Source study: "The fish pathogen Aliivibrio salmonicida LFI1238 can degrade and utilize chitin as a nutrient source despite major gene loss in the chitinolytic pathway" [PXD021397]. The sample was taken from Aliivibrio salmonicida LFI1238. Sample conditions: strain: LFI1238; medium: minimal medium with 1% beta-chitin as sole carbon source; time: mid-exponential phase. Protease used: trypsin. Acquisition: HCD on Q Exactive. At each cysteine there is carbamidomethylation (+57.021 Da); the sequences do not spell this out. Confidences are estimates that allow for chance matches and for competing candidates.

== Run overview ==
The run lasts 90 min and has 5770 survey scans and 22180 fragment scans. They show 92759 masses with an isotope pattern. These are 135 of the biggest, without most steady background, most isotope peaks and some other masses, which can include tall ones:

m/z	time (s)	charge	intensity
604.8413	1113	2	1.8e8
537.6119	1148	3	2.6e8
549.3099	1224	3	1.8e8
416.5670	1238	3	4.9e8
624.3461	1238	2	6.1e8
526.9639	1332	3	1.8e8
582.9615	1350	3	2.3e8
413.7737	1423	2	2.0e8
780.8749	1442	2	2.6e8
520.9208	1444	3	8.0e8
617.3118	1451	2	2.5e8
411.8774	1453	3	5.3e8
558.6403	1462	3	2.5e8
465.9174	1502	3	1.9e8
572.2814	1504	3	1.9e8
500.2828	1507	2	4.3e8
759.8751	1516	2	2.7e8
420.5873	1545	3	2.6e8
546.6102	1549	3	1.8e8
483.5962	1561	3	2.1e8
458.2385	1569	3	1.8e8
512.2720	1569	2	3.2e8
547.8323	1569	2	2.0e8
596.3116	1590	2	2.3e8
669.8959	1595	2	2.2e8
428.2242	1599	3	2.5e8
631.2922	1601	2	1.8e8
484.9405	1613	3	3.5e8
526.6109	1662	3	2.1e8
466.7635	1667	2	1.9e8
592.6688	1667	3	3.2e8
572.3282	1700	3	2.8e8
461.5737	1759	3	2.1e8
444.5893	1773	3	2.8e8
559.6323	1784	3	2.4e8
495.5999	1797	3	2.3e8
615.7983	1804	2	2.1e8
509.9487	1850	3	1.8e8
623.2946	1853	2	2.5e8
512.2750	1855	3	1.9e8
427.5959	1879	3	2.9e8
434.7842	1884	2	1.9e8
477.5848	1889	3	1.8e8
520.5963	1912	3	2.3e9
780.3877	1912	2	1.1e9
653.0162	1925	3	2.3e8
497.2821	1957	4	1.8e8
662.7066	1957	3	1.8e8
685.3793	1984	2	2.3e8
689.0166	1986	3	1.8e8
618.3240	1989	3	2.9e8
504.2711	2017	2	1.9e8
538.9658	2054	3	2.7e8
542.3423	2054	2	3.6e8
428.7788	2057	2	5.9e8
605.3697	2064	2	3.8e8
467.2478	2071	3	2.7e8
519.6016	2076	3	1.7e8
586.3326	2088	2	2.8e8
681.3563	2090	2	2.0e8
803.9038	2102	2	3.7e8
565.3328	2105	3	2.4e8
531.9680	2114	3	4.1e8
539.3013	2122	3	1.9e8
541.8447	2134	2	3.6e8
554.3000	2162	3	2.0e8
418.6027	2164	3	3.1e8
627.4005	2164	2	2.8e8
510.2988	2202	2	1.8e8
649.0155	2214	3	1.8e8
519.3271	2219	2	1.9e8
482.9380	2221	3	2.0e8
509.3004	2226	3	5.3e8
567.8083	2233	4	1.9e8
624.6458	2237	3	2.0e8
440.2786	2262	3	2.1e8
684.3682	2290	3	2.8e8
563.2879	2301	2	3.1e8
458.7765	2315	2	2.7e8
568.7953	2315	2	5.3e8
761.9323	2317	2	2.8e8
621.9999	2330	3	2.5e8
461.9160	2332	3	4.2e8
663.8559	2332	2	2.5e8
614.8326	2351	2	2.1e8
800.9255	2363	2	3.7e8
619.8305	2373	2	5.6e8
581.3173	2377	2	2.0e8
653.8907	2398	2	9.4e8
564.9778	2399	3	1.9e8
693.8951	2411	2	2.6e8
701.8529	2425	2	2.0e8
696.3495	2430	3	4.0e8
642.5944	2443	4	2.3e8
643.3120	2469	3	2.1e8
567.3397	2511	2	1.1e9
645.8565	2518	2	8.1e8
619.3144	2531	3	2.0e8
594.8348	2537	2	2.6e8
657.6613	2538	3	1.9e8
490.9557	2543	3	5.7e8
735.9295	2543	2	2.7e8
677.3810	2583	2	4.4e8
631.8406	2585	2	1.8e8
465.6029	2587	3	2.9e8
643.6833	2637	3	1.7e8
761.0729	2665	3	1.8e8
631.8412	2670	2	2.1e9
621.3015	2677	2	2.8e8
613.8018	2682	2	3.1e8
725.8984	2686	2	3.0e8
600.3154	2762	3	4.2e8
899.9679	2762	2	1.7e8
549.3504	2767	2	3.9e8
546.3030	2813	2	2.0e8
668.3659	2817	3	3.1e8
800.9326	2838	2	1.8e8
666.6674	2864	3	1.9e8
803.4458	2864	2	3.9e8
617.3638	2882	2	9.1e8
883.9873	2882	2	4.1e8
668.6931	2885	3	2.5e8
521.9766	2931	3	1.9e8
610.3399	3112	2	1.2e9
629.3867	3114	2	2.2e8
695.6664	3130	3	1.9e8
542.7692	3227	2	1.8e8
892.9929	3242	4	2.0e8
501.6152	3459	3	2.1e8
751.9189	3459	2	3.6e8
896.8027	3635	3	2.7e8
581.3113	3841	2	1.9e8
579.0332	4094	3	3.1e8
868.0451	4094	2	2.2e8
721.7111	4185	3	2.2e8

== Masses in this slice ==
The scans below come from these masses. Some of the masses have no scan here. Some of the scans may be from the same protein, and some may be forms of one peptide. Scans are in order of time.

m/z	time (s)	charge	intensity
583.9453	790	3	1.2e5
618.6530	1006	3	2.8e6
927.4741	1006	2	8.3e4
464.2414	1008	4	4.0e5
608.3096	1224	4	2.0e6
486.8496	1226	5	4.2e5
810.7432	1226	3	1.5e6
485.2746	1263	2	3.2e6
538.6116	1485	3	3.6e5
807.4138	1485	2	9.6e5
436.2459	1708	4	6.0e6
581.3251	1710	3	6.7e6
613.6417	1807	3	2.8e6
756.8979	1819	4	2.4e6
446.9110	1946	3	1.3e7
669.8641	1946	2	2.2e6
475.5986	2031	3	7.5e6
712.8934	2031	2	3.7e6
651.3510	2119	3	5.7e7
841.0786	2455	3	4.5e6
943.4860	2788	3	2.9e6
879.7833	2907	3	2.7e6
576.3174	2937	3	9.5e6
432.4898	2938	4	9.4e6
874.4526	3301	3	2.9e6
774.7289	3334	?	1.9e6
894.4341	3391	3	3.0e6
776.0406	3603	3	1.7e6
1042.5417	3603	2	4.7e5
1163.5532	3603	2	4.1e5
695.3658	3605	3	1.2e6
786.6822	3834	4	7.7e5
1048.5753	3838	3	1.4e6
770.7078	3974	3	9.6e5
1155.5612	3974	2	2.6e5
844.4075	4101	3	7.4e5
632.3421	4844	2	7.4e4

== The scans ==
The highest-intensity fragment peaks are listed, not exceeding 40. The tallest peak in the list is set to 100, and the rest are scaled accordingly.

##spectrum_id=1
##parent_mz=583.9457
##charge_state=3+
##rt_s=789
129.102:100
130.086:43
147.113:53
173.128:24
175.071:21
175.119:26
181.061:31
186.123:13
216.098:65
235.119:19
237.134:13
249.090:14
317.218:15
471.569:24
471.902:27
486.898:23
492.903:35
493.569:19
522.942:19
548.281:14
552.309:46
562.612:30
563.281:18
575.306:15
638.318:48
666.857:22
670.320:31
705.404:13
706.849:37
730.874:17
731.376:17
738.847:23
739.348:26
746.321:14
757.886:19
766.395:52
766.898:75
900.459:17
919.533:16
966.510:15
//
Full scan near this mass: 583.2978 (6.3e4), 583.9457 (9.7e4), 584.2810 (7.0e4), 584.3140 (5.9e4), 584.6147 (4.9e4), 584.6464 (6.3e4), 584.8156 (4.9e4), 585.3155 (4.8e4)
Peak identities: 129.102 = y1-H2O+; 130.086 = y1-NH3+; 147.113 = y1+; 175.071 = b2+; 317.218 = y3+; 492.903 = y13+++; 562.612 = precursor-CH4SO+++; 575.306 = y5+; 638.318 = y12-CH4SO++; 670.320 = y12++; 706.849 = y13-CH4SO++; 738.847 = y13++; 739.348 = y13++ isotope
Putative peptide: SSVHSYRGPGM[+15.9949]EEGLK
Chance of being right: 90%
Other possibilities: none

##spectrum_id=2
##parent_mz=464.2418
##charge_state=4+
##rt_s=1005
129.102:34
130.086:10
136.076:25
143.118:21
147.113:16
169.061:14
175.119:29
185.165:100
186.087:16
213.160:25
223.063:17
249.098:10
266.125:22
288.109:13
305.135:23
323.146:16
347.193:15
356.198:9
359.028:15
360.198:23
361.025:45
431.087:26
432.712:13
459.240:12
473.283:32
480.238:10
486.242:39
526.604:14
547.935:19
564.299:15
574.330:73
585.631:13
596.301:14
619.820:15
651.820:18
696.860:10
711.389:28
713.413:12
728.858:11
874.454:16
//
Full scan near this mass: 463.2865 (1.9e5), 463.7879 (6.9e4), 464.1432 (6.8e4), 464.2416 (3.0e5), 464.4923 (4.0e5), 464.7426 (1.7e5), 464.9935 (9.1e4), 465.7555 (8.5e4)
Peak identities: 136.076 = imm(Y); 175.119 = y1+; 185.165 = a2+; 186.087 = int. GQ; 213.160 = b2+; 266.125 = int. QH; 323.146 = int. GQH; 347.193 = y6-H2O++; 356.198 = y6++; 360.198 = y3+; 473.283 = y4+; 486.242 = y12+++; 547.935 = y14+++; 564.299 = y10-CH4SO++; 574.330 = y5+; 585.631 = y15+++; 596.301 = y10++; 651.820 = y11-NH3++; 696.860 = y12-CH4SO++; 711.389 = y6+; 728.858 = y12++; 874.454 = y7+
Putative peptide: VIGQHQGLM[+15.9949]YHTLGQR
Chance of being right: 99%
Other possibilities: none

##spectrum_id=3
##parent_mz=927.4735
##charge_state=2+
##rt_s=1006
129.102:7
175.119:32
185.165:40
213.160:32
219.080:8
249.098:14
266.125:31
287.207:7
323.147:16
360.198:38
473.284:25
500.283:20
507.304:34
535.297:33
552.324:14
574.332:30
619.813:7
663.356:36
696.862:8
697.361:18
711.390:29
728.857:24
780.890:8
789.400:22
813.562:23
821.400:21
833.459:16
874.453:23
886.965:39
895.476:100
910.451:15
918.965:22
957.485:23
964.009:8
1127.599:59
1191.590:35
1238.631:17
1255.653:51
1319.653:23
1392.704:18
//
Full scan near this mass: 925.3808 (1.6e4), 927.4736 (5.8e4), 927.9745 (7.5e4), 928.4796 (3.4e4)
The same neutral mass as scan 2, at another charge and at about the same time. The peaks in common include scan 2's b2+, y1+, y3+, y4+, y5+, y6+, y7+ and y12++.
Peak identities: 175.119 = y1+; 185.165 = a2+; 213.160 = b2+; 266.125 = int. QH; 323.147 = int. GQH; 360.198 = y3+; 473.284 = y4+; 507.304 = a5+; 535.297 = b5+; 574.332 = y5+; 663.356 = b6+; 696.862 = y12-CH4SO++; 711.390 = y6+; 728.857 = y12++; 789.400 = y14-CH4SO++; 821.400 = y14++; 833.459 = b8+; 874.453 = y7+; 895.476 = precursor-CH4SO++; 918.965 = precursor-NH3++; 957.485 = y8-CH4SO+; 1127.599 = y10-CH4SO+; 1191.590 = y10+; 1255.653 = y11-CH4SO+; 1319.653 = y11+; 1392.704 = y12-CH4SO+
Putative peptide: VIGQHQGLM[+15.9949]YHTLGQR
Chance of being right: 99%
Other possibilities: none

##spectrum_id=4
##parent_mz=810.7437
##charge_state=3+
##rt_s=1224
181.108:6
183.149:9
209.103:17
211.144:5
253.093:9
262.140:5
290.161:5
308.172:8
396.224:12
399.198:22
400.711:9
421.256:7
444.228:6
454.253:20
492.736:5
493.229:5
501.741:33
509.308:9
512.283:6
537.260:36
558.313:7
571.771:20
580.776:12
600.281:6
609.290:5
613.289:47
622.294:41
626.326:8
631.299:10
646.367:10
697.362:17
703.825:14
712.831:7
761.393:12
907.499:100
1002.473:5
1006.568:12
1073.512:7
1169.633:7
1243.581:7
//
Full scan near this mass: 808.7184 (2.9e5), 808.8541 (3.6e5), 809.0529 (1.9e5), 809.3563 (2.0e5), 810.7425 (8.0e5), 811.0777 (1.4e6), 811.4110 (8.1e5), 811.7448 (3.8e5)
Peak identities: 181.108 = a2+; 183.149 = int. PL-CO; 209.103 = b2+; 211.144 = int. PL; 253.093 = int. HD; 262.140 = y2+; 290.161 = b3-H2O+; 308.172 = b3+; 396.224 = int. PLAN; 399.198 = y3+; 400.711 = b7++; 421.256 = b4+; 444.228 = b8++; 454.253 = y8++; 492.736 = b9-H2O++; 493.229 = b9-NH3++; 501.741 = b9++; 509.308 = int. PLANI; 512.283 = y4+; 537.260 = b10++; 558.313 = b5+; 571.771 = b11-H2O++; 580.776 = b11++; 622.294 = b12-H2O++; 626.326 = y5+; 631.299 = b12++; 646.367 = int. PLANIH; 697.362 = y6+; 703.825 = b13-H2O++; 712.831 = b13++; 907.499 = y8+; 1002.473 = b9+; 1006.568 = y9+; 1073.512 = b10+; 1169.633 = y10+; 1243.581 = b12-H2O+
Putative peptide: HAVLHNQSDASTYVPLANIHDK
Chance of being right: 99%
Other possibilities: none

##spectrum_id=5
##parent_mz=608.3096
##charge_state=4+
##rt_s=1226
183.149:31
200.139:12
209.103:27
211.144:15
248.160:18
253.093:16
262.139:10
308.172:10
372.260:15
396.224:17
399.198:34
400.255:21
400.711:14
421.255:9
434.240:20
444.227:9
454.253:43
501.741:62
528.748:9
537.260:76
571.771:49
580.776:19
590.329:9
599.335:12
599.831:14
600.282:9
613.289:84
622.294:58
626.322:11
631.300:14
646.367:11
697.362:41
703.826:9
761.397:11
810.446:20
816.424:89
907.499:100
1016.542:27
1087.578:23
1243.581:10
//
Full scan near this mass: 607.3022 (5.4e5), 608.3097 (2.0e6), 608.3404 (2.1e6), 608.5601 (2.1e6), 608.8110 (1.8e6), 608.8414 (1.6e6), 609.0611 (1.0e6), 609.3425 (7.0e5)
The same neutral mass as scan 4, at another charge and at about the same time. The peaks in common include scan 4's b11++, b12++, y2+, y3+, y5+, y6+, y8+ and y8++.
Peak identities: 183.149 = int. PL-CO; 209.103 = b2+; 211.144 = int. PL; 253.093 = int. HD; 262.139 = y2+; 308.172 = b3+; 396.224 = int. PLAN; 399.198 = y3+; 400.711 = b7++; 421.255 = b4+; 444.227 = b8++; 454.253 = y8++; 501.741 = b9++; 528.748 = b10-NH3++; 537.260 = b10++; 571.771 = b11-H2O++; 580.776 = b11++; 622.294 = b12-H2O++; 626.322 = y5+; 631.300 = b12++; 646.367 = int. PLANIH; 697.362 = y6+; 703.826 = b13-H2O++; 810.446 = y7+; 907.499 = y8+; 1243.581 = b12-H2O+
Putative peptide: HAVLHNQSDASTYVPLANIHDK
Chance of being right: 99%
Other possibilities: none

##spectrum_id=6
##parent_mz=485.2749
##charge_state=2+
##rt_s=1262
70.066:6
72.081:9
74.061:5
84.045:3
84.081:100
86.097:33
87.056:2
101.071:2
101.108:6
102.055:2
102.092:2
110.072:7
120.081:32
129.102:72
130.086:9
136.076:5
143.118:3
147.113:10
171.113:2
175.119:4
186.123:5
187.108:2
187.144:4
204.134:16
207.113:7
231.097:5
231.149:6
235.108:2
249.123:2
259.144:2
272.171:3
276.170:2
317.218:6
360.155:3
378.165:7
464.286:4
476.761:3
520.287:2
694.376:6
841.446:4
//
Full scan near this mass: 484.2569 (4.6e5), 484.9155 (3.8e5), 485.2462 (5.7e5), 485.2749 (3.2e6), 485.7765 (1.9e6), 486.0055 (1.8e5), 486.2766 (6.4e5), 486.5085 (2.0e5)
Peak identities: 74.061 = imm(T); 84.045 = imm(E-H2O); 84.081 = imm(K-NH3); 86.097 = imm(L/I); 101.108 = a1+; 102.055 = imm(E); 120.081 = imm(F); 129.102 = y1-H2O+; 130.086 = y1-NH3+; 147.113 = y1+; 186.123 = y2-H2O+; 187.108 = y2-NH3+; 204.134 = y2+; 259.144 = b2-NH3+; 276.170 = b2+; 317.218 = y3+; 360.155 = int. FTE-H2O; 378.165 = int. FTE; 464.286 = y4+; 476.761 = precursor-NH3++; 694.376 = y6+; 841.446 = y7+
Putative peptide: KFTEFLGK
Chance of being right: 99%
Other possibilities: none

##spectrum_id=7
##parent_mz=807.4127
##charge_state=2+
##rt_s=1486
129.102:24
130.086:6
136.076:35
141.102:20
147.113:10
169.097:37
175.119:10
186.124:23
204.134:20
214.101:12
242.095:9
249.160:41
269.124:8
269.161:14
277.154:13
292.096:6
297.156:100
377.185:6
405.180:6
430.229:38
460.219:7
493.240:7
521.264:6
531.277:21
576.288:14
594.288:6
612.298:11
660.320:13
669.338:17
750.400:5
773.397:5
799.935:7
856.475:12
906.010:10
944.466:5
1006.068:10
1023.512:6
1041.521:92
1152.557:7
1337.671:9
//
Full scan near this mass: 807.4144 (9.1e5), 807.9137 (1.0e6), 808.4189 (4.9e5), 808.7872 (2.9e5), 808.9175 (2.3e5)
Peak identities: 129.102 = y1-H2O+; 130.086 = y1-NH3+; 136.076 = imm(Y); 141.102 = int. PA-CO; 147.113 = y1+; 169.097 = int. PA; 186.124 = y2-H2O+; 204.134 = y2+; 249.160 = a2+; 269.124 = int. PGN; 277.154 = b2+; 297.156 = int. PAQ; 430.229 = y4+; 521.264 = y10++; 531.277 = y5+; 576.288 = y11-H2O++; 612.298 = y12-NH3++; 660.320 = y6+; 669.338 = y13++; 773.397 = y7+; 944.466 = y9+; 1023.512 = y10-H2O+; 1041.521 = y10+; 1152.557 = y11-NH3+; 1337.671 = y13+
Putative peptide: YLPAQPGNIETPEGK
Chance of being right: 99%
Other possibilities: none

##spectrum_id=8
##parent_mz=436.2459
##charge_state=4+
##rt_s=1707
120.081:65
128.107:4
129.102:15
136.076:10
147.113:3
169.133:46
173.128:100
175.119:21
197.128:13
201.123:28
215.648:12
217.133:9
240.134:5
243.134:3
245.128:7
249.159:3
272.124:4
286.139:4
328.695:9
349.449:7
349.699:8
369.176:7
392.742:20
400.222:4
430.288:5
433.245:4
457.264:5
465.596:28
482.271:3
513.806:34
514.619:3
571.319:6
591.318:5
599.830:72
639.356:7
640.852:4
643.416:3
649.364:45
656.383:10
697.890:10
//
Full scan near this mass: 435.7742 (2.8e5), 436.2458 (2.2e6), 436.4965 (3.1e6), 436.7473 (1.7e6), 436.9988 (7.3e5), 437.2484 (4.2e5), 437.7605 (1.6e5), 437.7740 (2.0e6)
Peak identities: 120.081 = imm(F); 169.133 = int. PV-CO; 173.128 = a2+; 175.119 = y1+; 197.128 = int. PV; 201.123 = b2+; 215.648 = y3++; 217.133 = int. FP-CO; 243.134 = int. LE; 245.128 = int. FP; 272.124 = int. VGD; 286.139 = int. GDL; 328.695 = y5++; 349.449 = y12++++; 349.699 = y12++++ isotope; 369.176 = int. PVGD; 392.742 = y6++; 400.222 = y10+++; 430.288 = y3+; 433.245 = y11+++; 457.264 = y7++; 465.596 = y12+++; 482.271 = int. PEVR; 513.806 = y8++; 514.619 = y13+++; 571.319 = y9++; 591.318 = y10-NH3++; 599.830 = y10++; 639.356 = y5-NH3+; 640.852 = y11-NH3++; 649.364 = y11++; 656.383 = y5+; 697.890 = y12++
Putative peptide: SLFPVGDLEKPEVRR
Chance of being right: 99%
Other possibilities: none

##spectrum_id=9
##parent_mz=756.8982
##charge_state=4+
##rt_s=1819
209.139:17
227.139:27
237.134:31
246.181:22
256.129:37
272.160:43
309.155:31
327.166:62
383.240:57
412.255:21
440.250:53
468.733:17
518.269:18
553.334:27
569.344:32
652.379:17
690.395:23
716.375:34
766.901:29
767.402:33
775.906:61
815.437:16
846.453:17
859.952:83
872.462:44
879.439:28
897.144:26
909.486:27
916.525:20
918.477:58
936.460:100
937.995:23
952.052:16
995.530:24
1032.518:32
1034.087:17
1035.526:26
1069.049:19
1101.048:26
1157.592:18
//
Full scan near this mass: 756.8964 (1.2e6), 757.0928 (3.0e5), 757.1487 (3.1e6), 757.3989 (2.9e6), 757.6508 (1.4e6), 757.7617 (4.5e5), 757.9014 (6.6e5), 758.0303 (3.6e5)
Peak identities: 209.139 = int. VH-CO; 237.134 = int. VH; 246.181 = y2+; 256.129 = int. PAS; 272.160 = b3+; 327.166 = int. PASA; 383.240 = y3+; 412.255 = a5+; 440.250 = b5+; 468.733 = y8++; 518.269 = y9++; 553.334 = int. PASAIL; 569.344 = y5+; 652.379 = y6-CH4SO+; 716.375 = y6+; 815.437 = y7-CH4SO+; 872.462 = y8-CH4SO+; 879.439 = y7+; 918.477 = y27+++; 936.460 = y8+; 995.530 = b21++; 1032.518 = y20++; 1035.526 = y9+; 1069.049 = y21-CH4SO++; 1101.048 = y21++; 1157.592 = y22++
Putative peptide: SALPASAILHYAGRPASASPAVGYM[+15.9949]SVHVK
Chance of being right: 90%
Other possibilities: none

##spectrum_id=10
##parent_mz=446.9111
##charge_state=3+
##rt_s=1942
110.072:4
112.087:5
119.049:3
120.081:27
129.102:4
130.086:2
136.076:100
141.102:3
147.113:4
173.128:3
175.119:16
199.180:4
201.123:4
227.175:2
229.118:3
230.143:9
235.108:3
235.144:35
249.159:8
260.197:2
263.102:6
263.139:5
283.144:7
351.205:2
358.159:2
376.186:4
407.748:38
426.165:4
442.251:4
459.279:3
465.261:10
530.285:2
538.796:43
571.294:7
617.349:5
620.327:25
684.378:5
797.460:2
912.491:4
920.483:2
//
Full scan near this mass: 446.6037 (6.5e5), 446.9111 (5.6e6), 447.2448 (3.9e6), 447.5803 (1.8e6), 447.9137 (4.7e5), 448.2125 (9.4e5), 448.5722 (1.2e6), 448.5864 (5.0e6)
Peak identities: 112.087 = imm(R-NH3); 120.081 = imm(F); 136.076 = imm(Y); 175.119 = y1+; 199.180 = int. LL-CO; 201.123 = int. DL-CO; 227.175 = int. LL; 229.118 = int. DL; 230.143 = y3++; 235.108 = int. FD-CO; 235.144 = a2+; 263.102 = int. FD; 263.139 = b2+; 351.205 = y5++; 376.186 = int. FDL; 407.748 = y6++; 426.165 = int. YFD; 442.251 = y3-NH3+; 459.279 = y3+; 465.261 = y7++; 530.285 = y8-NH3++; 538.796 = y8++; 571.294 = y4-NH3+; 620.327 = y9++; 684.378 = y5-NH3+; 797.460 = y6-NH3+; 912.491 = y7-NH3+
Putative peptide: VYFDLLEQRR
Chance of being right: 99%
Other possibilities: none

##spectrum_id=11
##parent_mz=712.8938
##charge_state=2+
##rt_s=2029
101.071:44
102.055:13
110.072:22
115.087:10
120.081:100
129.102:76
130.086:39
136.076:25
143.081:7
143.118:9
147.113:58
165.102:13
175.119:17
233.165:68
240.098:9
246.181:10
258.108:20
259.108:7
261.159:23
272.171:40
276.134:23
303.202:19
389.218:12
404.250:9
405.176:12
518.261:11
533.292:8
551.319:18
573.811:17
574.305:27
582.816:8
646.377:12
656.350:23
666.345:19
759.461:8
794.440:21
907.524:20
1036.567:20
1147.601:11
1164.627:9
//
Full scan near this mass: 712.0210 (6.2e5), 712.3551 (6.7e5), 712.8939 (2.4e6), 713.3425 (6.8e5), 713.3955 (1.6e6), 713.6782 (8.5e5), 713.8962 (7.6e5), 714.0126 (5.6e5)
Peak identities: 101.071 = imm(Q); 102.055 = imm(E); 120.081 = imm(F); 129.102 = y1-H2O+; 130.086 = y1-NH3+; 147.113 = y1+; 233.165 = a2+; 240.098 = int. QE-H2O; 246.181 = y2+; 258.108 = int. QE; 261.159 = b2+; 276.134 = int. FQ; 303.202 = y3+; 389.218 = b3+; 405.176 = int. FQE; 518.261 = b4+; 551.319 = y5+; 573.811 = y10-H2O++; 574.305 = y10-NH3++; 582.816 = y10++; 656.350 = y11++; 666.345 = y6+; 794.440 = y7+; 907.524 = y8+; 1036.567 = y9+; 1147.601 = y10-NH3+; 1164.627 = y10+
Putative peptide: IFQELKDTFGVK
Chance of being right: 99%
Other possibilities: none

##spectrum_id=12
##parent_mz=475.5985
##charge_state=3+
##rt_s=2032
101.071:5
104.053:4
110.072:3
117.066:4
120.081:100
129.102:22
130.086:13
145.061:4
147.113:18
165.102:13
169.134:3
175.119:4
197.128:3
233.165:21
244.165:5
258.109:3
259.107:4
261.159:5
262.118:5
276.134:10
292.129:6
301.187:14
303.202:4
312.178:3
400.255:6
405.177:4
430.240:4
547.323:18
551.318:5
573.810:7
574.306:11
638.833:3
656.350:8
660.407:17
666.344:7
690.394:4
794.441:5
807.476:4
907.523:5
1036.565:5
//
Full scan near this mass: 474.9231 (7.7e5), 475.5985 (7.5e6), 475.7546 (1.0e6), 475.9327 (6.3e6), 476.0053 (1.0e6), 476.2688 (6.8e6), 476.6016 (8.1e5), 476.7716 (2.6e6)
The same neutral mass as scan 11, at another charge and at about the same time. The peaks in common include scan 11's y1+, y3+, y5+, y6+, y7+, y8+, y9+ and y11++.
Peak identities: 101.071 = imm(Q); 120.081 = imm(F); 129.102 = y1-H2O+; 130.086 = y1-NH3+; 147.113 = y1+; 233.165 = a2+; 258.109 = int. QE; 261.159 = b2+; 276.134 = int. FQ; 303.202 = y3+; 405.177 = int. FQE; 551.318 = y5+; 573.810 = y10-H2O++; 574.306 = y10-NH3++; 656.350 = y11++; 666.344 = y6+; 794.441 = y7+; 907.523 = y8+; 1036.565 = y9+
Putative peptide: IFQELKDTFGVK
Chance of being right: 99%
Other possibilities: none
Likely co-fragmented peptide: SGFIFVGPK/2 at m/z 476.27, with 145.061 = b2+; 244.165 = y2+; 292.129 = b3+; 301.187 = y3+; 400.255 = y4+; 547.323 = y5+; 660.407 = y6+; 807.476 = y7+

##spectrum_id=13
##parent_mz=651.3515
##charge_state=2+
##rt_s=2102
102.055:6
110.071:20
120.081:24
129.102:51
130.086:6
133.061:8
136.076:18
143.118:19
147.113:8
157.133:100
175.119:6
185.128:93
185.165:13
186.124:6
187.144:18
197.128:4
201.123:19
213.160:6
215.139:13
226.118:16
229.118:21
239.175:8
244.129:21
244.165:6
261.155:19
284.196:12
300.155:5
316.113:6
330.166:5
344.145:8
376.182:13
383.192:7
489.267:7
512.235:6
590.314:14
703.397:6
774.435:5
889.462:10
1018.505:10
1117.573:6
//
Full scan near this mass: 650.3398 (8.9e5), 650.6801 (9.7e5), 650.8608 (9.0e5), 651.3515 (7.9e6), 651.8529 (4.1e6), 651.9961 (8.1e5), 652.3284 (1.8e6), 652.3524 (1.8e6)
Peak identities: 102.055 = imm(E); 133.061 = y1+; 157.133 = a2+; 185.128 = b2+; 185.165 = int. LV-CO; 187.144 = int. LT-CO; 197.128 = int. LT-H2O; 201.123 = int. VE-CO; 213.160 = int. LV; 215.139 = int. LT; 229.118 = int. VE; 244.129 = y2-NH3+; 261.155 = y2+; 284.196 = b3+; 300.155 = int. DAL; 316.113 = int. EDA; 330.166 = int. TLD; 344.145 = int. VED; 376.182 = y3+; 489.267 = y4+; 590.314 = y5+; 703.397 = y6+; 774.435 = y7+; 889.462 = y8+; 1018.505 = y9+; 1117.573 = y10+
Putative peptide: ALVEDALTLDKN
Chance of being right: 99%
Other possibilities: none

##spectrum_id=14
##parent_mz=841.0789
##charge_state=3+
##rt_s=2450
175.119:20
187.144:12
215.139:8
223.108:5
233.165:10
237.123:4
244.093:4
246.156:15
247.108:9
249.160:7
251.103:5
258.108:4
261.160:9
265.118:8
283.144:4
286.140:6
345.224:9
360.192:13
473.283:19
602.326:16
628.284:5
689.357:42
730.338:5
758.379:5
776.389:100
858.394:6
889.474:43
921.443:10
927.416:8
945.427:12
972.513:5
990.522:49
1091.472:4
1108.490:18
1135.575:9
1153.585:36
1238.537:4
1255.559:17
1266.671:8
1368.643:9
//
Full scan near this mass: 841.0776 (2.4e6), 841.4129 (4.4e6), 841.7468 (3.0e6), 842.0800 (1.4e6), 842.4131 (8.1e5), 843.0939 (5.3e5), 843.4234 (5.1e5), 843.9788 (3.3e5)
Peak identities: 175.119 = y1+; 187.144 = int. TL-CO; 215.139 = int. TL; 223.108 = int. SY-CO; 233.165 = int. FL-CO; 237.123 = int. YT-CO; 244.093 = int. DQ; 246.156 = y2+; 247.108 = int. YT-H2O; 251.103 = int. SY; 258.108 = int. EQ; 261.160 = int. FL; 265.118 = int. YT; 286.140 = b3+; 345.224 = y3+; 473.283 = y4+; 602.326 = y5+; 628.284 = b11++; 689.357 = y6+; 730.338 = b7+; 758.379 = y7-H2O+; 776.389 = y7+; 858.394 = b8+; 889.474 = y8+; 927.416 = b9-H2O+; 945.427 = b9+; 972.513 = y9-H2O+; 990.522 = y9+; 1091.472 = b10-NH3+; 1108.490 = b10+; 1135.575 = y10-H2O+; 1153.585 = y10+; 1238.537 = b11-NH3+; 1255.559 = b11+; 1266.671 = y11+; 1368.643 = b12+
Putative peptide: GLDSNKDQSYFLYTLSSEQVAR
Chance of being right: 99%
Other possibilities: none

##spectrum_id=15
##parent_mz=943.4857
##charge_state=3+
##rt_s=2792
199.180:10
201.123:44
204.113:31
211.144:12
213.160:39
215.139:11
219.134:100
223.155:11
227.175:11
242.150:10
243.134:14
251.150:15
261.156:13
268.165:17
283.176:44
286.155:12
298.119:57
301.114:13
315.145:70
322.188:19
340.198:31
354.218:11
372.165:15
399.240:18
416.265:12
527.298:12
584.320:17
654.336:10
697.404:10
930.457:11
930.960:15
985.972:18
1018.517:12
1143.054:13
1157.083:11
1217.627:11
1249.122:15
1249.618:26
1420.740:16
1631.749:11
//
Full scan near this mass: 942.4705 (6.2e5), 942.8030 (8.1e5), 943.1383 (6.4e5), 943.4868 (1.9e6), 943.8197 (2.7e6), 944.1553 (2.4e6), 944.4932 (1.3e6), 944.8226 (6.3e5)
Peak identities: 201.123 = y2-H2O+; 213.160 = b2+; 219.134 = y2+; 283.176 = int. PGK; 301.114 = int. DGQ; 340.198 = int. GPGK; 372.165 = int. WQG; 399.240 = b3+; 527.298 = b4+; 584.320 = b5+; 1249.122 = b23++; 1249.618 = b23++ isotope
Putative peptide: IVWQGPGKPLFM[+15.9949]TGPATHVYDGQLSI
Chance of being right: 60%
Other possibilities: none

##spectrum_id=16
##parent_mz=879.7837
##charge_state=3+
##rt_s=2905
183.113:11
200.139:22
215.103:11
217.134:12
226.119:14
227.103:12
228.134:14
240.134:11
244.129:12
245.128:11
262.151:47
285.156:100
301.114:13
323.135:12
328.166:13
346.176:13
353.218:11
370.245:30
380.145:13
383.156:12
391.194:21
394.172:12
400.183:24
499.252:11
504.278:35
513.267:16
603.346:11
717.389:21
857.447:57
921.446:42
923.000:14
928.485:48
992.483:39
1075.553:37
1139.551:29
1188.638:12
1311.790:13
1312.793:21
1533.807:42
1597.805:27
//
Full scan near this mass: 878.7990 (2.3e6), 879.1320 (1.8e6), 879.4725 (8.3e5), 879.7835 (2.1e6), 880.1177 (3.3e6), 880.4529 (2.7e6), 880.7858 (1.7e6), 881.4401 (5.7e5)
Peak identities: 200.139 = int. NI-CO; 215.103 = int. DV; 228.134 = int. NI; 244.129 = y4-NH3++; 245.128 = y2-NH3+; 262.151 = y2+; 285.156 = b3+; 301.114 = int. AND; 328.166 = int. PFT-H2O; 346.176 = int. PFT; 391.194 = y3+; 400.183 = int. GNID; 504.278 = y4+; 513.267 = b5+; 603.346 = y5+; 717.389 = y6+; 857.447 = y8-CH4SO+; 921.446 = y8+; 928.485 = y9-CH4SO+; 992.483 = y9+; 1075.553 = y10-CH4SO+; 1139.551 = y10+; 1188.638 = y11-CH4SO+; 1533.807 = y14-CH4SO+; 1597.805 = y14+
Putative peptide: IGNIDVANDKPFTLFAGM[+15.9949]NVLESR
Chance of being right: 90%
Other possibilities: none

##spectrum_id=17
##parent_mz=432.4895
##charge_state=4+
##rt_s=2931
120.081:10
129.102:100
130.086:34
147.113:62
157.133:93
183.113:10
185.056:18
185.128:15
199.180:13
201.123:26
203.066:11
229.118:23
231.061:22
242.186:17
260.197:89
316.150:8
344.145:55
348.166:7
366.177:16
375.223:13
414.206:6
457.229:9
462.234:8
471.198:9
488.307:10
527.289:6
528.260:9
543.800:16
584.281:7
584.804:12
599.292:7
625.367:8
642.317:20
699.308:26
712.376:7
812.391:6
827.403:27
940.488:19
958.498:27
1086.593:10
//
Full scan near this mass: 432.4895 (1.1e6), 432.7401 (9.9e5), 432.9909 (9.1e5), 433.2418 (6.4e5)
Peak identities: 120.081 = imm(F); 129.102 = y1-H2O+; 130.086 = y1-NH3+; 147.113 = y1+; 157.133 = a2+; 185.128 = b2+; 201.123 = int. LD-CO; 203.066 = int. DD-CO; 229.118 = int. LD; 231.061 = int. DD; 242.186 = y2-H2O+; 260.197 = y2+; 344.145 = int. LDD; 366.177 = int. HID; 375.223 = y3+; 457.229 = int. LDDL; 462.234 = int. KGFE; 471.198 = int. GFEH; 488.307 = y4+; 528.260 = b5+; 543.800 = y9++; 625.367 = y5+; 940.488 = y8-H2O+; 958.498 = y8+; 1086.593 = y9+
Putative peptide: ALDDLIKGFEHIDIK
Chance of being right: 99%
Other possibilities: none

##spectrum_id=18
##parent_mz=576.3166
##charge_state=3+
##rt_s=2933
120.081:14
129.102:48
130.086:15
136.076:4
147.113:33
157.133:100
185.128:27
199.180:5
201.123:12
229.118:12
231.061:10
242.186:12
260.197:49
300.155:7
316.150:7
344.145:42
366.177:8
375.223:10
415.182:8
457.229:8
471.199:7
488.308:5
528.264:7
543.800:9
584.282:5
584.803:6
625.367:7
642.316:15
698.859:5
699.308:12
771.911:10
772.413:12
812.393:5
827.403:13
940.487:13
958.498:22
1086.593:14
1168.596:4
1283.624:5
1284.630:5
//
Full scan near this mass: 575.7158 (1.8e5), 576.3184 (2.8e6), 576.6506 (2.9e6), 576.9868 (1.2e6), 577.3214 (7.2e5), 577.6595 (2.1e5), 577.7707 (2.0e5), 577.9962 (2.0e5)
Same neutral mass as scan 17, at another charge and at about the same time. The peaks in common include scan 17's y1+, y2+, y3+, y4+, y5+, y8+, y9+ and y9++.
Peak identities: 120.081 = imm(F); 129.102 = y1-H2O+; 130.086 = y1-NH3+; 147.113 = y1+; 157.133 = a2+; 185.128 = b2+; 201.123 = int. LD-CO; 229.118 = int. LD; 231.061 = int. DD; 242.186 = y2-H2O+; 260.197 = y2+; 300.155 = b3+; 344.145 = int. LDD; 366.177 = int. HID; 375.223 = y3+; 415.182 = b4+; 457.229 = int. LDDL; 471.199 = int. GFEH; 488.308 = y4+; 528.264 = b5+; 543.800 = y9++; 625.367 = y5+; 771.911 = y13++; 772.413 = y13++ isotope; 940.487 = y8-H2O+; 958.498 = y8+; 1086.593 = y9+
Putative peptide: ALDDLIKGFEHIDIK
Chance of being right: 99%
Other possibilities: none

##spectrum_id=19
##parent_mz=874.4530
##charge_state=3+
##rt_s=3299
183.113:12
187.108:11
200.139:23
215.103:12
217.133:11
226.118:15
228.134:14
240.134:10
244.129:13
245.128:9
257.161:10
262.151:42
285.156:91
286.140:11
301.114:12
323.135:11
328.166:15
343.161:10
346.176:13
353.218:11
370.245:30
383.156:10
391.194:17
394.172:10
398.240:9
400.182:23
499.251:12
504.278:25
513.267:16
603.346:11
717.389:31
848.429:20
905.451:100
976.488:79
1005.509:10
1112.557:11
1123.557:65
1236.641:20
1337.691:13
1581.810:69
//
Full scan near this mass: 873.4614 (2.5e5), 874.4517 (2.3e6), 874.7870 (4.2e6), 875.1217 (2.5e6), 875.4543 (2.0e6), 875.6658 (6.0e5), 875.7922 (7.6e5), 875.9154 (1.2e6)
Compared with scan 16, the neutral mass is about 15.99 Da lighter. The peaks in common include scan 16's b3+, b5+, y2+, y3+, y4+, y5+ and y6+. Shifted by that mass: scan 16's y8+ to 905.451, y9+ to 976.488, y10+ to 1123.557, y14+ to 1581.810.
Peak identities: 187.108 = int. DV-CO; 200.139 = int. NI-CO; 215.103 = int. DV; 217.133 = int. PF-CO; 228.134 = int. NI; 244.129 = y4-NH3++; 245.128 = int. PF; 257.161 = a3+; 262.151 = y2+; 285.156 = b3+; 286.140 = int. DVA; 301.114 = int. AND; 328.166 = int. PFT-H2O; 343.161 = int. NID; 346.176 = int. PFT; 370.245 = a4+; 391.194 = y3+; 398.240 = b4+; 400.182 = int. GNID; 504.278 = y4+; 513.267 = b5+; 603.346 = y5+; 717.389 = y6+; 848.429 = y7+; 905.451 = y8+; 976.488 = y9+; 1005.509 = y18++; 1112.557 = y20++; 1123.557 = y10+; 1236.641 = y11+; 1337.691 = y12+; 1581.810 = y14+
Putative peptide: IGNIDVANDKPFTLFAGMNVLESR
Chance of being right: 99%
Other possibilities: none

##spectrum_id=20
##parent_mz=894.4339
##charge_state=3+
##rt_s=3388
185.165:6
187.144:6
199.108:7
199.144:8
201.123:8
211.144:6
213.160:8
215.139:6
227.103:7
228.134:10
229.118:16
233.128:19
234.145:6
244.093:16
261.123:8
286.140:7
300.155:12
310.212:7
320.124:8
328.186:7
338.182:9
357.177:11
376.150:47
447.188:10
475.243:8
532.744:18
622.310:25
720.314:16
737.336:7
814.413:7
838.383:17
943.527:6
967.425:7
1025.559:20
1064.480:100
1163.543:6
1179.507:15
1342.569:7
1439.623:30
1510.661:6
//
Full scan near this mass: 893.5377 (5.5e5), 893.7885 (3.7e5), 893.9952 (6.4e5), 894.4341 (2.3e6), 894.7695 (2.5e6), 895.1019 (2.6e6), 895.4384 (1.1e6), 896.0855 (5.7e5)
Peak identities: 185.165 = int. LV-CO; 199.108 = int. PE-CO; 199.144 = int. VV; 201.123 = int. VE-CO; 213.160 = int. LV; 227.103 = int. PE; 228.134 = b3+; 229.118 = int. VE; 233.128 = int. PY-CO; 244.093 = int. DQ; 261.123 = int. PY; 300.155 = int. VEA; 320.124 = int. GFD; 328.186 = int. VVE; 338.182 = y2+; 357.177 = int. DQL; 376.150 = int. PYD; 447.188 = int. APYD; 475.243 = y3+; 532.744 = y8++; 622.310 = y4+; 720.314 = y11++; 737.336 = y5+; 838.383 = y6+; 943.527 = b9+; 967.425 = y7+; 1025.559 = b10-NH3+; 1064.480 = y8+; 1179.507 = y9+; 1342.569 = y10+; 1439.623 = y11+; 1510.661 = y12+
Putative peptide: GIGFDQLLVVEAPYDPETDFHYR
Chance of being right: 99%
Other possibilities: none

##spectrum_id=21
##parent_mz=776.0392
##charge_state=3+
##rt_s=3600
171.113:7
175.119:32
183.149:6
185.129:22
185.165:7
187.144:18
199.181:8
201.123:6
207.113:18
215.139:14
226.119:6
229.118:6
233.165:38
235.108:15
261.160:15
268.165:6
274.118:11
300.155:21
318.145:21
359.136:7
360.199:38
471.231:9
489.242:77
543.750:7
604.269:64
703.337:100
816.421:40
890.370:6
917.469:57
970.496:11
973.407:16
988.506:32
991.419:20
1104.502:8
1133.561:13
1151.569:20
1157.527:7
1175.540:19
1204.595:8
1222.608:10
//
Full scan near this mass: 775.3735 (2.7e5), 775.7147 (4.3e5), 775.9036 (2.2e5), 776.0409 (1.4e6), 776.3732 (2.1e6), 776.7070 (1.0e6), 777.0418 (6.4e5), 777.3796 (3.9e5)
Peak identities: 175.119 = y1+; 185.129 = b2+; 187.144 = int. TL-CO; 201.123 = int. ID-CO; 207.113 = int. AY-CO; 215.139 = int. TL; 229.118 = int. ID; 235.108 = int. AY; 300.155 = b3+; 359.136 = int. DWG; 360.199 = y3+; 471.231 = y4-H2O+; 489.242 = y4+; 604.269 = y5+; 703.337 = y6+; 816.421 = y7+; 890.370 = b8+; 917.469 = y8+; 970.496 = y9-H2O+; 973.407 = b9-H2O+; 988.506 = y9+; 991.419 = b9+; 1104.502 = b10+; 1133.561 = y10-H2O+; 1151.569 = y10+; 1157.527 = b11-H2O+; 1175.540 = b11+; 1204.595 = y11-H2O+; 1222.608 = y11+
Putative peptide: AIDWGM[+15.9949]AETLAYATLVDEGQR
Chance of being right: 99%
Other possibilities: none

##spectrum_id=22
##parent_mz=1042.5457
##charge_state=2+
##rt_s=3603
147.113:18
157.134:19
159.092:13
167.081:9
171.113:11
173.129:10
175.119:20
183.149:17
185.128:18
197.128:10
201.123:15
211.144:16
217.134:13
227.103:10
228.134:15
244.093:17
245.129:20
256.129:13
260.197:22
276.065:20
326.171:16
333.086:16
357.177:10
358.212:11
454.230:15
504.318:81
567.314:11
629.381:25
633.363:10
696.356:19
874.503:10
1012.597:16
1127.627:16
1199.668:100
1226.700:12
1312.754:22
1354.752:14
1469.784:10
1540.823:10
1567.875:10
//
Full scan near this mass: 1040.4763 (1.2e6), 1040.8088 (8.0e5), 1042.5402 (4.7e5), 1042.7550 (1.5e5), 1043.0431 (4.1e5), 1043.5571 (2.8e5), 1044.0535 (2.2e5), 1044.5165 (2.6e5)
Peak identities: 147.113 = y1+; 157.134 = a2+; 183.149 = int. LP-CO; 185.128 = b2+; 211.144 = int. LP; 217.134 = int. PF-CO; 227.103 = int. EP; 244.093 = int. DQ; 245.129 = int. PF; 256.129 = int. PSA; 260.197 = y2+; 276.065 = int. CD; 326.171 = int. PLD; 333.086 = int. CDG; 357.177 = int. LDQ; 358.212 = int. PFL; 454.230 = int. PLDQ; 504.318 = y4+; 567.314 = int. PLDQL; 633.363 = y5+; 696.356 = int. PLDQLE; 874.503 = y7+; 1199.668 = y10+; 1312.754 = y11+; 1567.875 = y14+
Putative peptide: ALCDGPSALPLDQLEPFLK
Chance of being right: 99%
Other possibilities: none

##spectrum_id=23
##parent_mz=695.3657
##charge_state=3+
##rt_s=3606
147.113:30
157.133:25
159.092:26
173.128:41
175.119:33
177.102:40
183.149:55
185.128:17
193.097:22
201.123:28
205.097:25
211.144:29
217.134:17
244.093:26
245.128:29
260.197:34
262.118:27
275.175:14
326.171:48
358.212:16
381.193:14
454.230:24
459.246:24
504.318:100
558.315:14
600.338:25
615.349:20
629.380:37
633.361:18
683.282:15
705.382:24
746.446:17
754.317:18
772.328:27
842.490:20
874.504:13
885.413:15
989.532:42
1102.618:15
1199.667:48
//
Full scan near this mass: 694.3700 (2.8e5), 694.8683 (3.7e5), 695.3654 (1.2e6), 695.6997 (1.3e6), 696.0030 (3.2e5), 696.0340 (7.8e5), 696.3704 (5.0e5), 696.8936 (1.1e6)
The same neutral mass as scan 22, at another charge and at about the same time. Shared peaks include scan 22's b2+, y1+, y2+, y4+, y5+, y7+ and y10+.
Peak identities: 147.113 = y1+; 157.133 = a2+; 183.149 = int. LP-CO; 185.128 = b2+; 211.144 = int. LP; 217.134 = int. PF-CO; 244.093 = int. DQ; 245.128 = int. PF; 260.197 = y2+; 326.171 = int. PLD; 358.212 = int. PFL; 454.230 = int. PLDQ; 504.318 = y4+; 600.338 = y10++; 615.349 = y5-H2O+; 633.361 = y5+; 683.282 = b7-H2O+; 746.446 = y6+; 754.317 = b8-H2O+; 772.328 = b8+; 874.504 = y7+; 885.413 = b9+; 989.532 = y8+; 1102.618 = y9+; 1199.667 = y10+
Putative peptide: ALCDGPSALPLDQLEPFLK
Chance of being right: 99%
Other possibilities: none

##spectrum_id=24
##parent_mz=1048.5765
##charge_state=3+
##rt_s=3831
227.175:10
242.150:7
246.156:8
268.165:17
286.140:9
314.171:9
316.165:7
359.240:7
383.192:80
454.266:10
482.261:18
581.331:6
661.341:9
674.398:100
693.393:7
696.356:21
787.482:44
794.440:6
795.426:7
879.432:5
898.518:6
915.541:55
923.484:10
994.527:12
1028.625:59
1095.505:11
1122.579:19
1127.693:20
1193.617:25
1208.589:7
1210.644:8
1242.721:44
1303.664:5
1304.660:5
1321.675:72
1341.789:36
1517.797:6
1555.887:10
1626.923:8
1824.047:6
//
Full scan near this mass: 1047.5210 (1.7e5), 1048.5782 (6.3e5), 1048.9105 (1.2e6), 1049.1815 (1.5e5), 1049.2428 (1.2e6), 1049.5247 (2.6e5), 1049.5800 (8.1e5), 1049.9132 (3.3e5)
Peak identities: 227.175 = b2+; 242.150 = int. IQ; 246.156 = y2+; 268.165 = int. PVA; 286.140 = int. VAD; 314.171 = int. DVV; 316.165 = int. PAF; 359.240 = y3+; 383.192 = int. PVAD; 482.261 = int. PVADV; 581.331 = int. PVADVV; 661.341 = b12++; 674.398 = y6+; 693.393 = b6+; 787.482 = y7+; 794.440 = b7+; 898.518 = y8-NH3+; 915.541 = y8+; 923.484 = b8+; 994.527 = b9+; 1028.625 = y9+; 1122.579 = b10+; 1127.693 = y10+; 1193.617 = b11+; 1242.721 = y11+; 1303.664 = b12-H2O+; 1304.660 = b12-NH3+; 1321.675 = b12+; 1341.789 = y12+; 1517.797 = b14+; 1555.887 = y14+; 1626.923 = y15+
Putative peptide: IITDIHTEAQAQPVADVVDVIQLPAFLAR
Chance of being right: 99%
Other possibilities: none

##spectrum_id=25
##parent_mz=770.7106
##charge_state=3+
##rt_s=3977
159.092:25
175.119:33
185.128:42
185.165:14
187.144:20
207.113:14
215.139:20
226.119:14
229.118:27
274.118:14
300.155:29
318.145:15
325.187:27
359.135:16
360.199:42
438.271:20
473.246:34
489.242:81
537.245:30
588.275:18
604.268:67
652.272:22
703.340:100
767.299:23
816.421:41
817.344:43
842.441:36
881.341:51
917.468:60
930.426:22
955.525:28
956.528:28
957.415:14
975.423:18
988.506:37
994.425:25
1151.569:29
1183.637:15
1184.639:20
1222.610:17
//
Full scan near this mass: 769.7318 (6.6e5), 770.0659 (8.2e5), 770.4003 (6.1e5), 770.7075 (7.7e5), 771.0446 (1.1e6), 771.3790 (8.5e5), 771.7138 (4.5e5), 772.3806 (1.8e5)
Against scan 21, this peptide measures about 15.99 Da lighter. Recurring here: scan 21's y4+, y5+, y6+, y7+, y8+, y9+, y10+ and y11+. Moved by the same mass: that scan's b9+ to 975.423.
Peak identities: 159.092 = imm(W); 175.119 = y1+; 185.128 = b2+; 187.144 = int. TL-CO; 215.139 = int. TL; 229.118 = int. ID; 300.155 = b3+; 359.135 = int. DWG; 360.199 = y3+; 489.242 = y4+; 604.268 = y5+; 703.340 = y6+; 816.421 = y7+; 917.468 = y8+; 957.415 = b9-H2O+; 975.423 = b9+; 988.506 = y9+; 1151.569 = y10+; 1222.610 = y11+
Putative peptide: AIDWGMAETLAYATLVDEGQR
Chance of being right: 99%
Other possibilities: none

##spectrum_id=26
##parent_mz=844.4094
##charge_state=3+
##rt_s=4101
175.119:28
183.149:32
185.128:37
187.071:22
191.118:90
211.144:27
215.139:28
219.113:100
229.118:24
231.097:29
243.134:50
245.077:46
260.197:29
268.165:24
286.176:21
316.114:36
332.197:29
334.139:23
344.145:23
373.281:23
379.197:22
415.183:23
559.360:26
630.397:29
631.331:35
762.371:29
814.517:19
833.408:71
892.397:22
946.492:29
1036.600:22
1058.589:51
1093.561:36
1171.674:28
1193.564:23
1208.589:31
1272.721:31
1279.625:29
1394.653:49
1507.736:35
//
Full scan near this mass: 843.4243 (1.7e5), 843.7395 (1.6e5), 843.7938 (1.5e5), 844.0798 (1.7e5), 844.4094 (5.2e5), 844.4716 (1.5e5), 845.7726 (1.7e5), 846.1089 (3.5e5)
Peak identities: 175.119 = y1+; 185.128 = int. IA; 187.071 = int. AD; 191.118 = a2+; 215.139 = int. LE-CO; 219.113 = b2+; 229.118 = int. EV; 243.134 = int. LE; 245.077 = int. DE; 316.114 = int. ADE; 332.197 = b3+; 334.139 = int. FAD; 344.145 = int. DEV; 415.183 = int. ADEV; 631.331 = y5+; 762.371 = y6+; 833.408 = y7+; 946.492 = y8+; 1093.561 = y9+; 1208.589 = y10+; 1279.625 = y11+; 1394.653 = y12+; 1507.736 = y13+
Putative peptide: AFLEFADEVLDADFIAMGHYVR via the M+2 peak
Chance of being right: 99%
Other possibilities: none

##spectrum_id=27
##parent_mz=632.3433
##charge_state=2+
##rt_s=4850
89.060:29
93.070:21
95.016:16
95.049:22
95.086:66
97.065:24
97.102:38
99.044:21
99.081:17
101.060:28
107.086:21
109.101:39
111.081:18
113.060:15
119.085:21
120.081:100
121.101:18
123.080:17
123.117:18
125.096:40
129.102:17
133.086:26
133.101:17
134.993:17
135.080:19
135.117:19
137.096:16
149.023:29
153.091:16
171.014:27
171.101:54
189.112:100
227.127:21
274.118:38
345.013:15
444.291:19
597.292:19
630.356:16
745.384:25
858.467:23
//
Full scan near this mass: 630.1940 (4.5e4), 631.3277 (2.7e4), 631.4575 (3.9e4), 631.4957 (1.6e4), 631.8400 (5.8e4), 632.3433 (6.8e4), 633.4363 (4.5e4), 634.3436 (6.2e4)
Peak identities: no assignments
Putative peptide: unknown

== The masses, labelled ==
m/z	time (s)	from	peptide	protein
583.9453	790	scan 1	SSVHSYRGPGM[+15.9949]EEGLK	kdsA
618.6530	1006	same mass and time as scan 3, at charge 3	VIGQHQGLM[+15.9949]YHTLGQR	trmU
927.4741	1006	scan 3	VIGQHQGLM[+15.9949]YHTLGQR	trmU
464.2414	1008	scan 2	VIGQHQGLM[+15.9949]YHTLGQR	trmU
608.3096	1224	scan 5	HAVLHNQSDASTYVPLANIHDK	sucA
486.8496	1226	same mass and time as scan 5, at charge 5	HAVLHNQSDASTYVPLANIHDK	sucA
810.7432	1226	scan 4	HAVLHNQSDASTYVPLANIHDK	sucA
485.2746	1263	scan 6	KFTEFLGK	trmU
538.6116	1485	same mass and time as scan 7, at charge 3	YLPAQPGNIETPEGK	trmU
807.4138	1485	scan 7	YLPAQPGNIETPEGK	trmU
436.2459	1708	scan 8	SLFPVGDLEKPEVRR	trmU
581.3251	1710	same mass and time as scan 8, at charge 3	SLFPVGDLEKPEVRR	trmU
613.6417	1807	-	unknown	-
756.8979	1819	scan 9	SALPASAILHYAGRPASASPAVGYM[+15.9949]SVHVK	sucA
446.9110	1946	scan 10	VYFDLLEQRR	sucA
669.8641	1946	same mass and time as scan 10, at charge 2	VYFDLLEQRR	sucA
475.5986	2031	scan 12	IFQELKDTFGVK	kdsA
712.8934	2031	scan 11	IFQELKDTFGVK	kdsA
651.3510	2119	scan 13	ALVEDALTLDKN	sucA
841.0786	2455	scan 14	GLDSNKDQSYFLYTLSSEQVAR	trmU
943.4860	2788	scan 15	IVWQGPGKPLFM[+15.9949]TGPATHVYDGQLSI (uncertain)	dapF, if the peptide is right
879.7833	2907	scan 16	IGNIDVANDKPFTLFAGM[+15.9949]NVLESR	kdsA
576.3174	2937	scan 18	ALDDLIKGFEHIDIK	kdsA
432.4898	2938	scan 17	ALDDLIKGFEHIDIK	kdsA
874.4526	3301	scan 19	IGNIDVANDKPFTLFAGMNVLESR	kdsA
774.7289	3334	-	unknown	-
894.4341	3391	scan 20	GIGFDQLLVVEAPYDPETDFHYR	dapF
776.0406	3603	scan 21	AIDWGM[+15.9949]AETLAYATLVDEGQR	sucA
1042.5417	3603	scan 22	ALCDGPSALPLDQLEPFLK	kdsA
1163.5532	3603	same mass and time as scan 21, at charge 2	AIDWGM[+15.9949]AETLAYATLVDEGQR	sucA
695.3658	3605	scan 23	ALCDGPSALPLDQLEPFLK	kdsA
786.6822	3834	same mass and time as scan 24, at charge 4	IITDIHTEAQAQPVADVVDVIQLPAFLAR	kdsA
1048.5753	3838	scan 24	IITDIHTEAQAQPVADVVDVIQLPAFLAR	kdsA
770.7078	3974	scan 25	AIDWGMAETLAYATLVDEGQR	sucA
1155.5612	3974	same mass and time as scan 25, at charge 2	AIDWGMAETLAYATLVDEGQR	sucA
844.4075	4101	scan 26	AFLEFADEVLDADFIAMGHYVR via the M+2 peak	trmU
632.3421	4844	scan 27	unknown	-

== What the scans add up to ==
- Scans 1, 11, 12, 16, 17, 18, 19, 22, 23 and 24: 6 peptides of 2-dehydro-3-deoxyphosphooctonate aldolase (kdsA, B6EHH9). These scans cover residues 9-32, 65-121, 248-266 and 270-284 of its 284 residues.
- Scans 2, 3, 6, 7, 8, 14 and 26: 6 peptides of tRNA-specific 2-thiouridylase MnmA (trmU, B6EIL2). These scans cover residues 111-132, 152-188 and 213-251 of its 374 residues.
- Scans 4, 5, 9, 10, 13, 21 and 25: 5 peptides of 2-oxoglutarate dehydrogenase E1 component (sucA, B6EHV4). These scans cover residues 593-613, 630-651, 827-836, 894-923 and 927-938 of its 938 residues.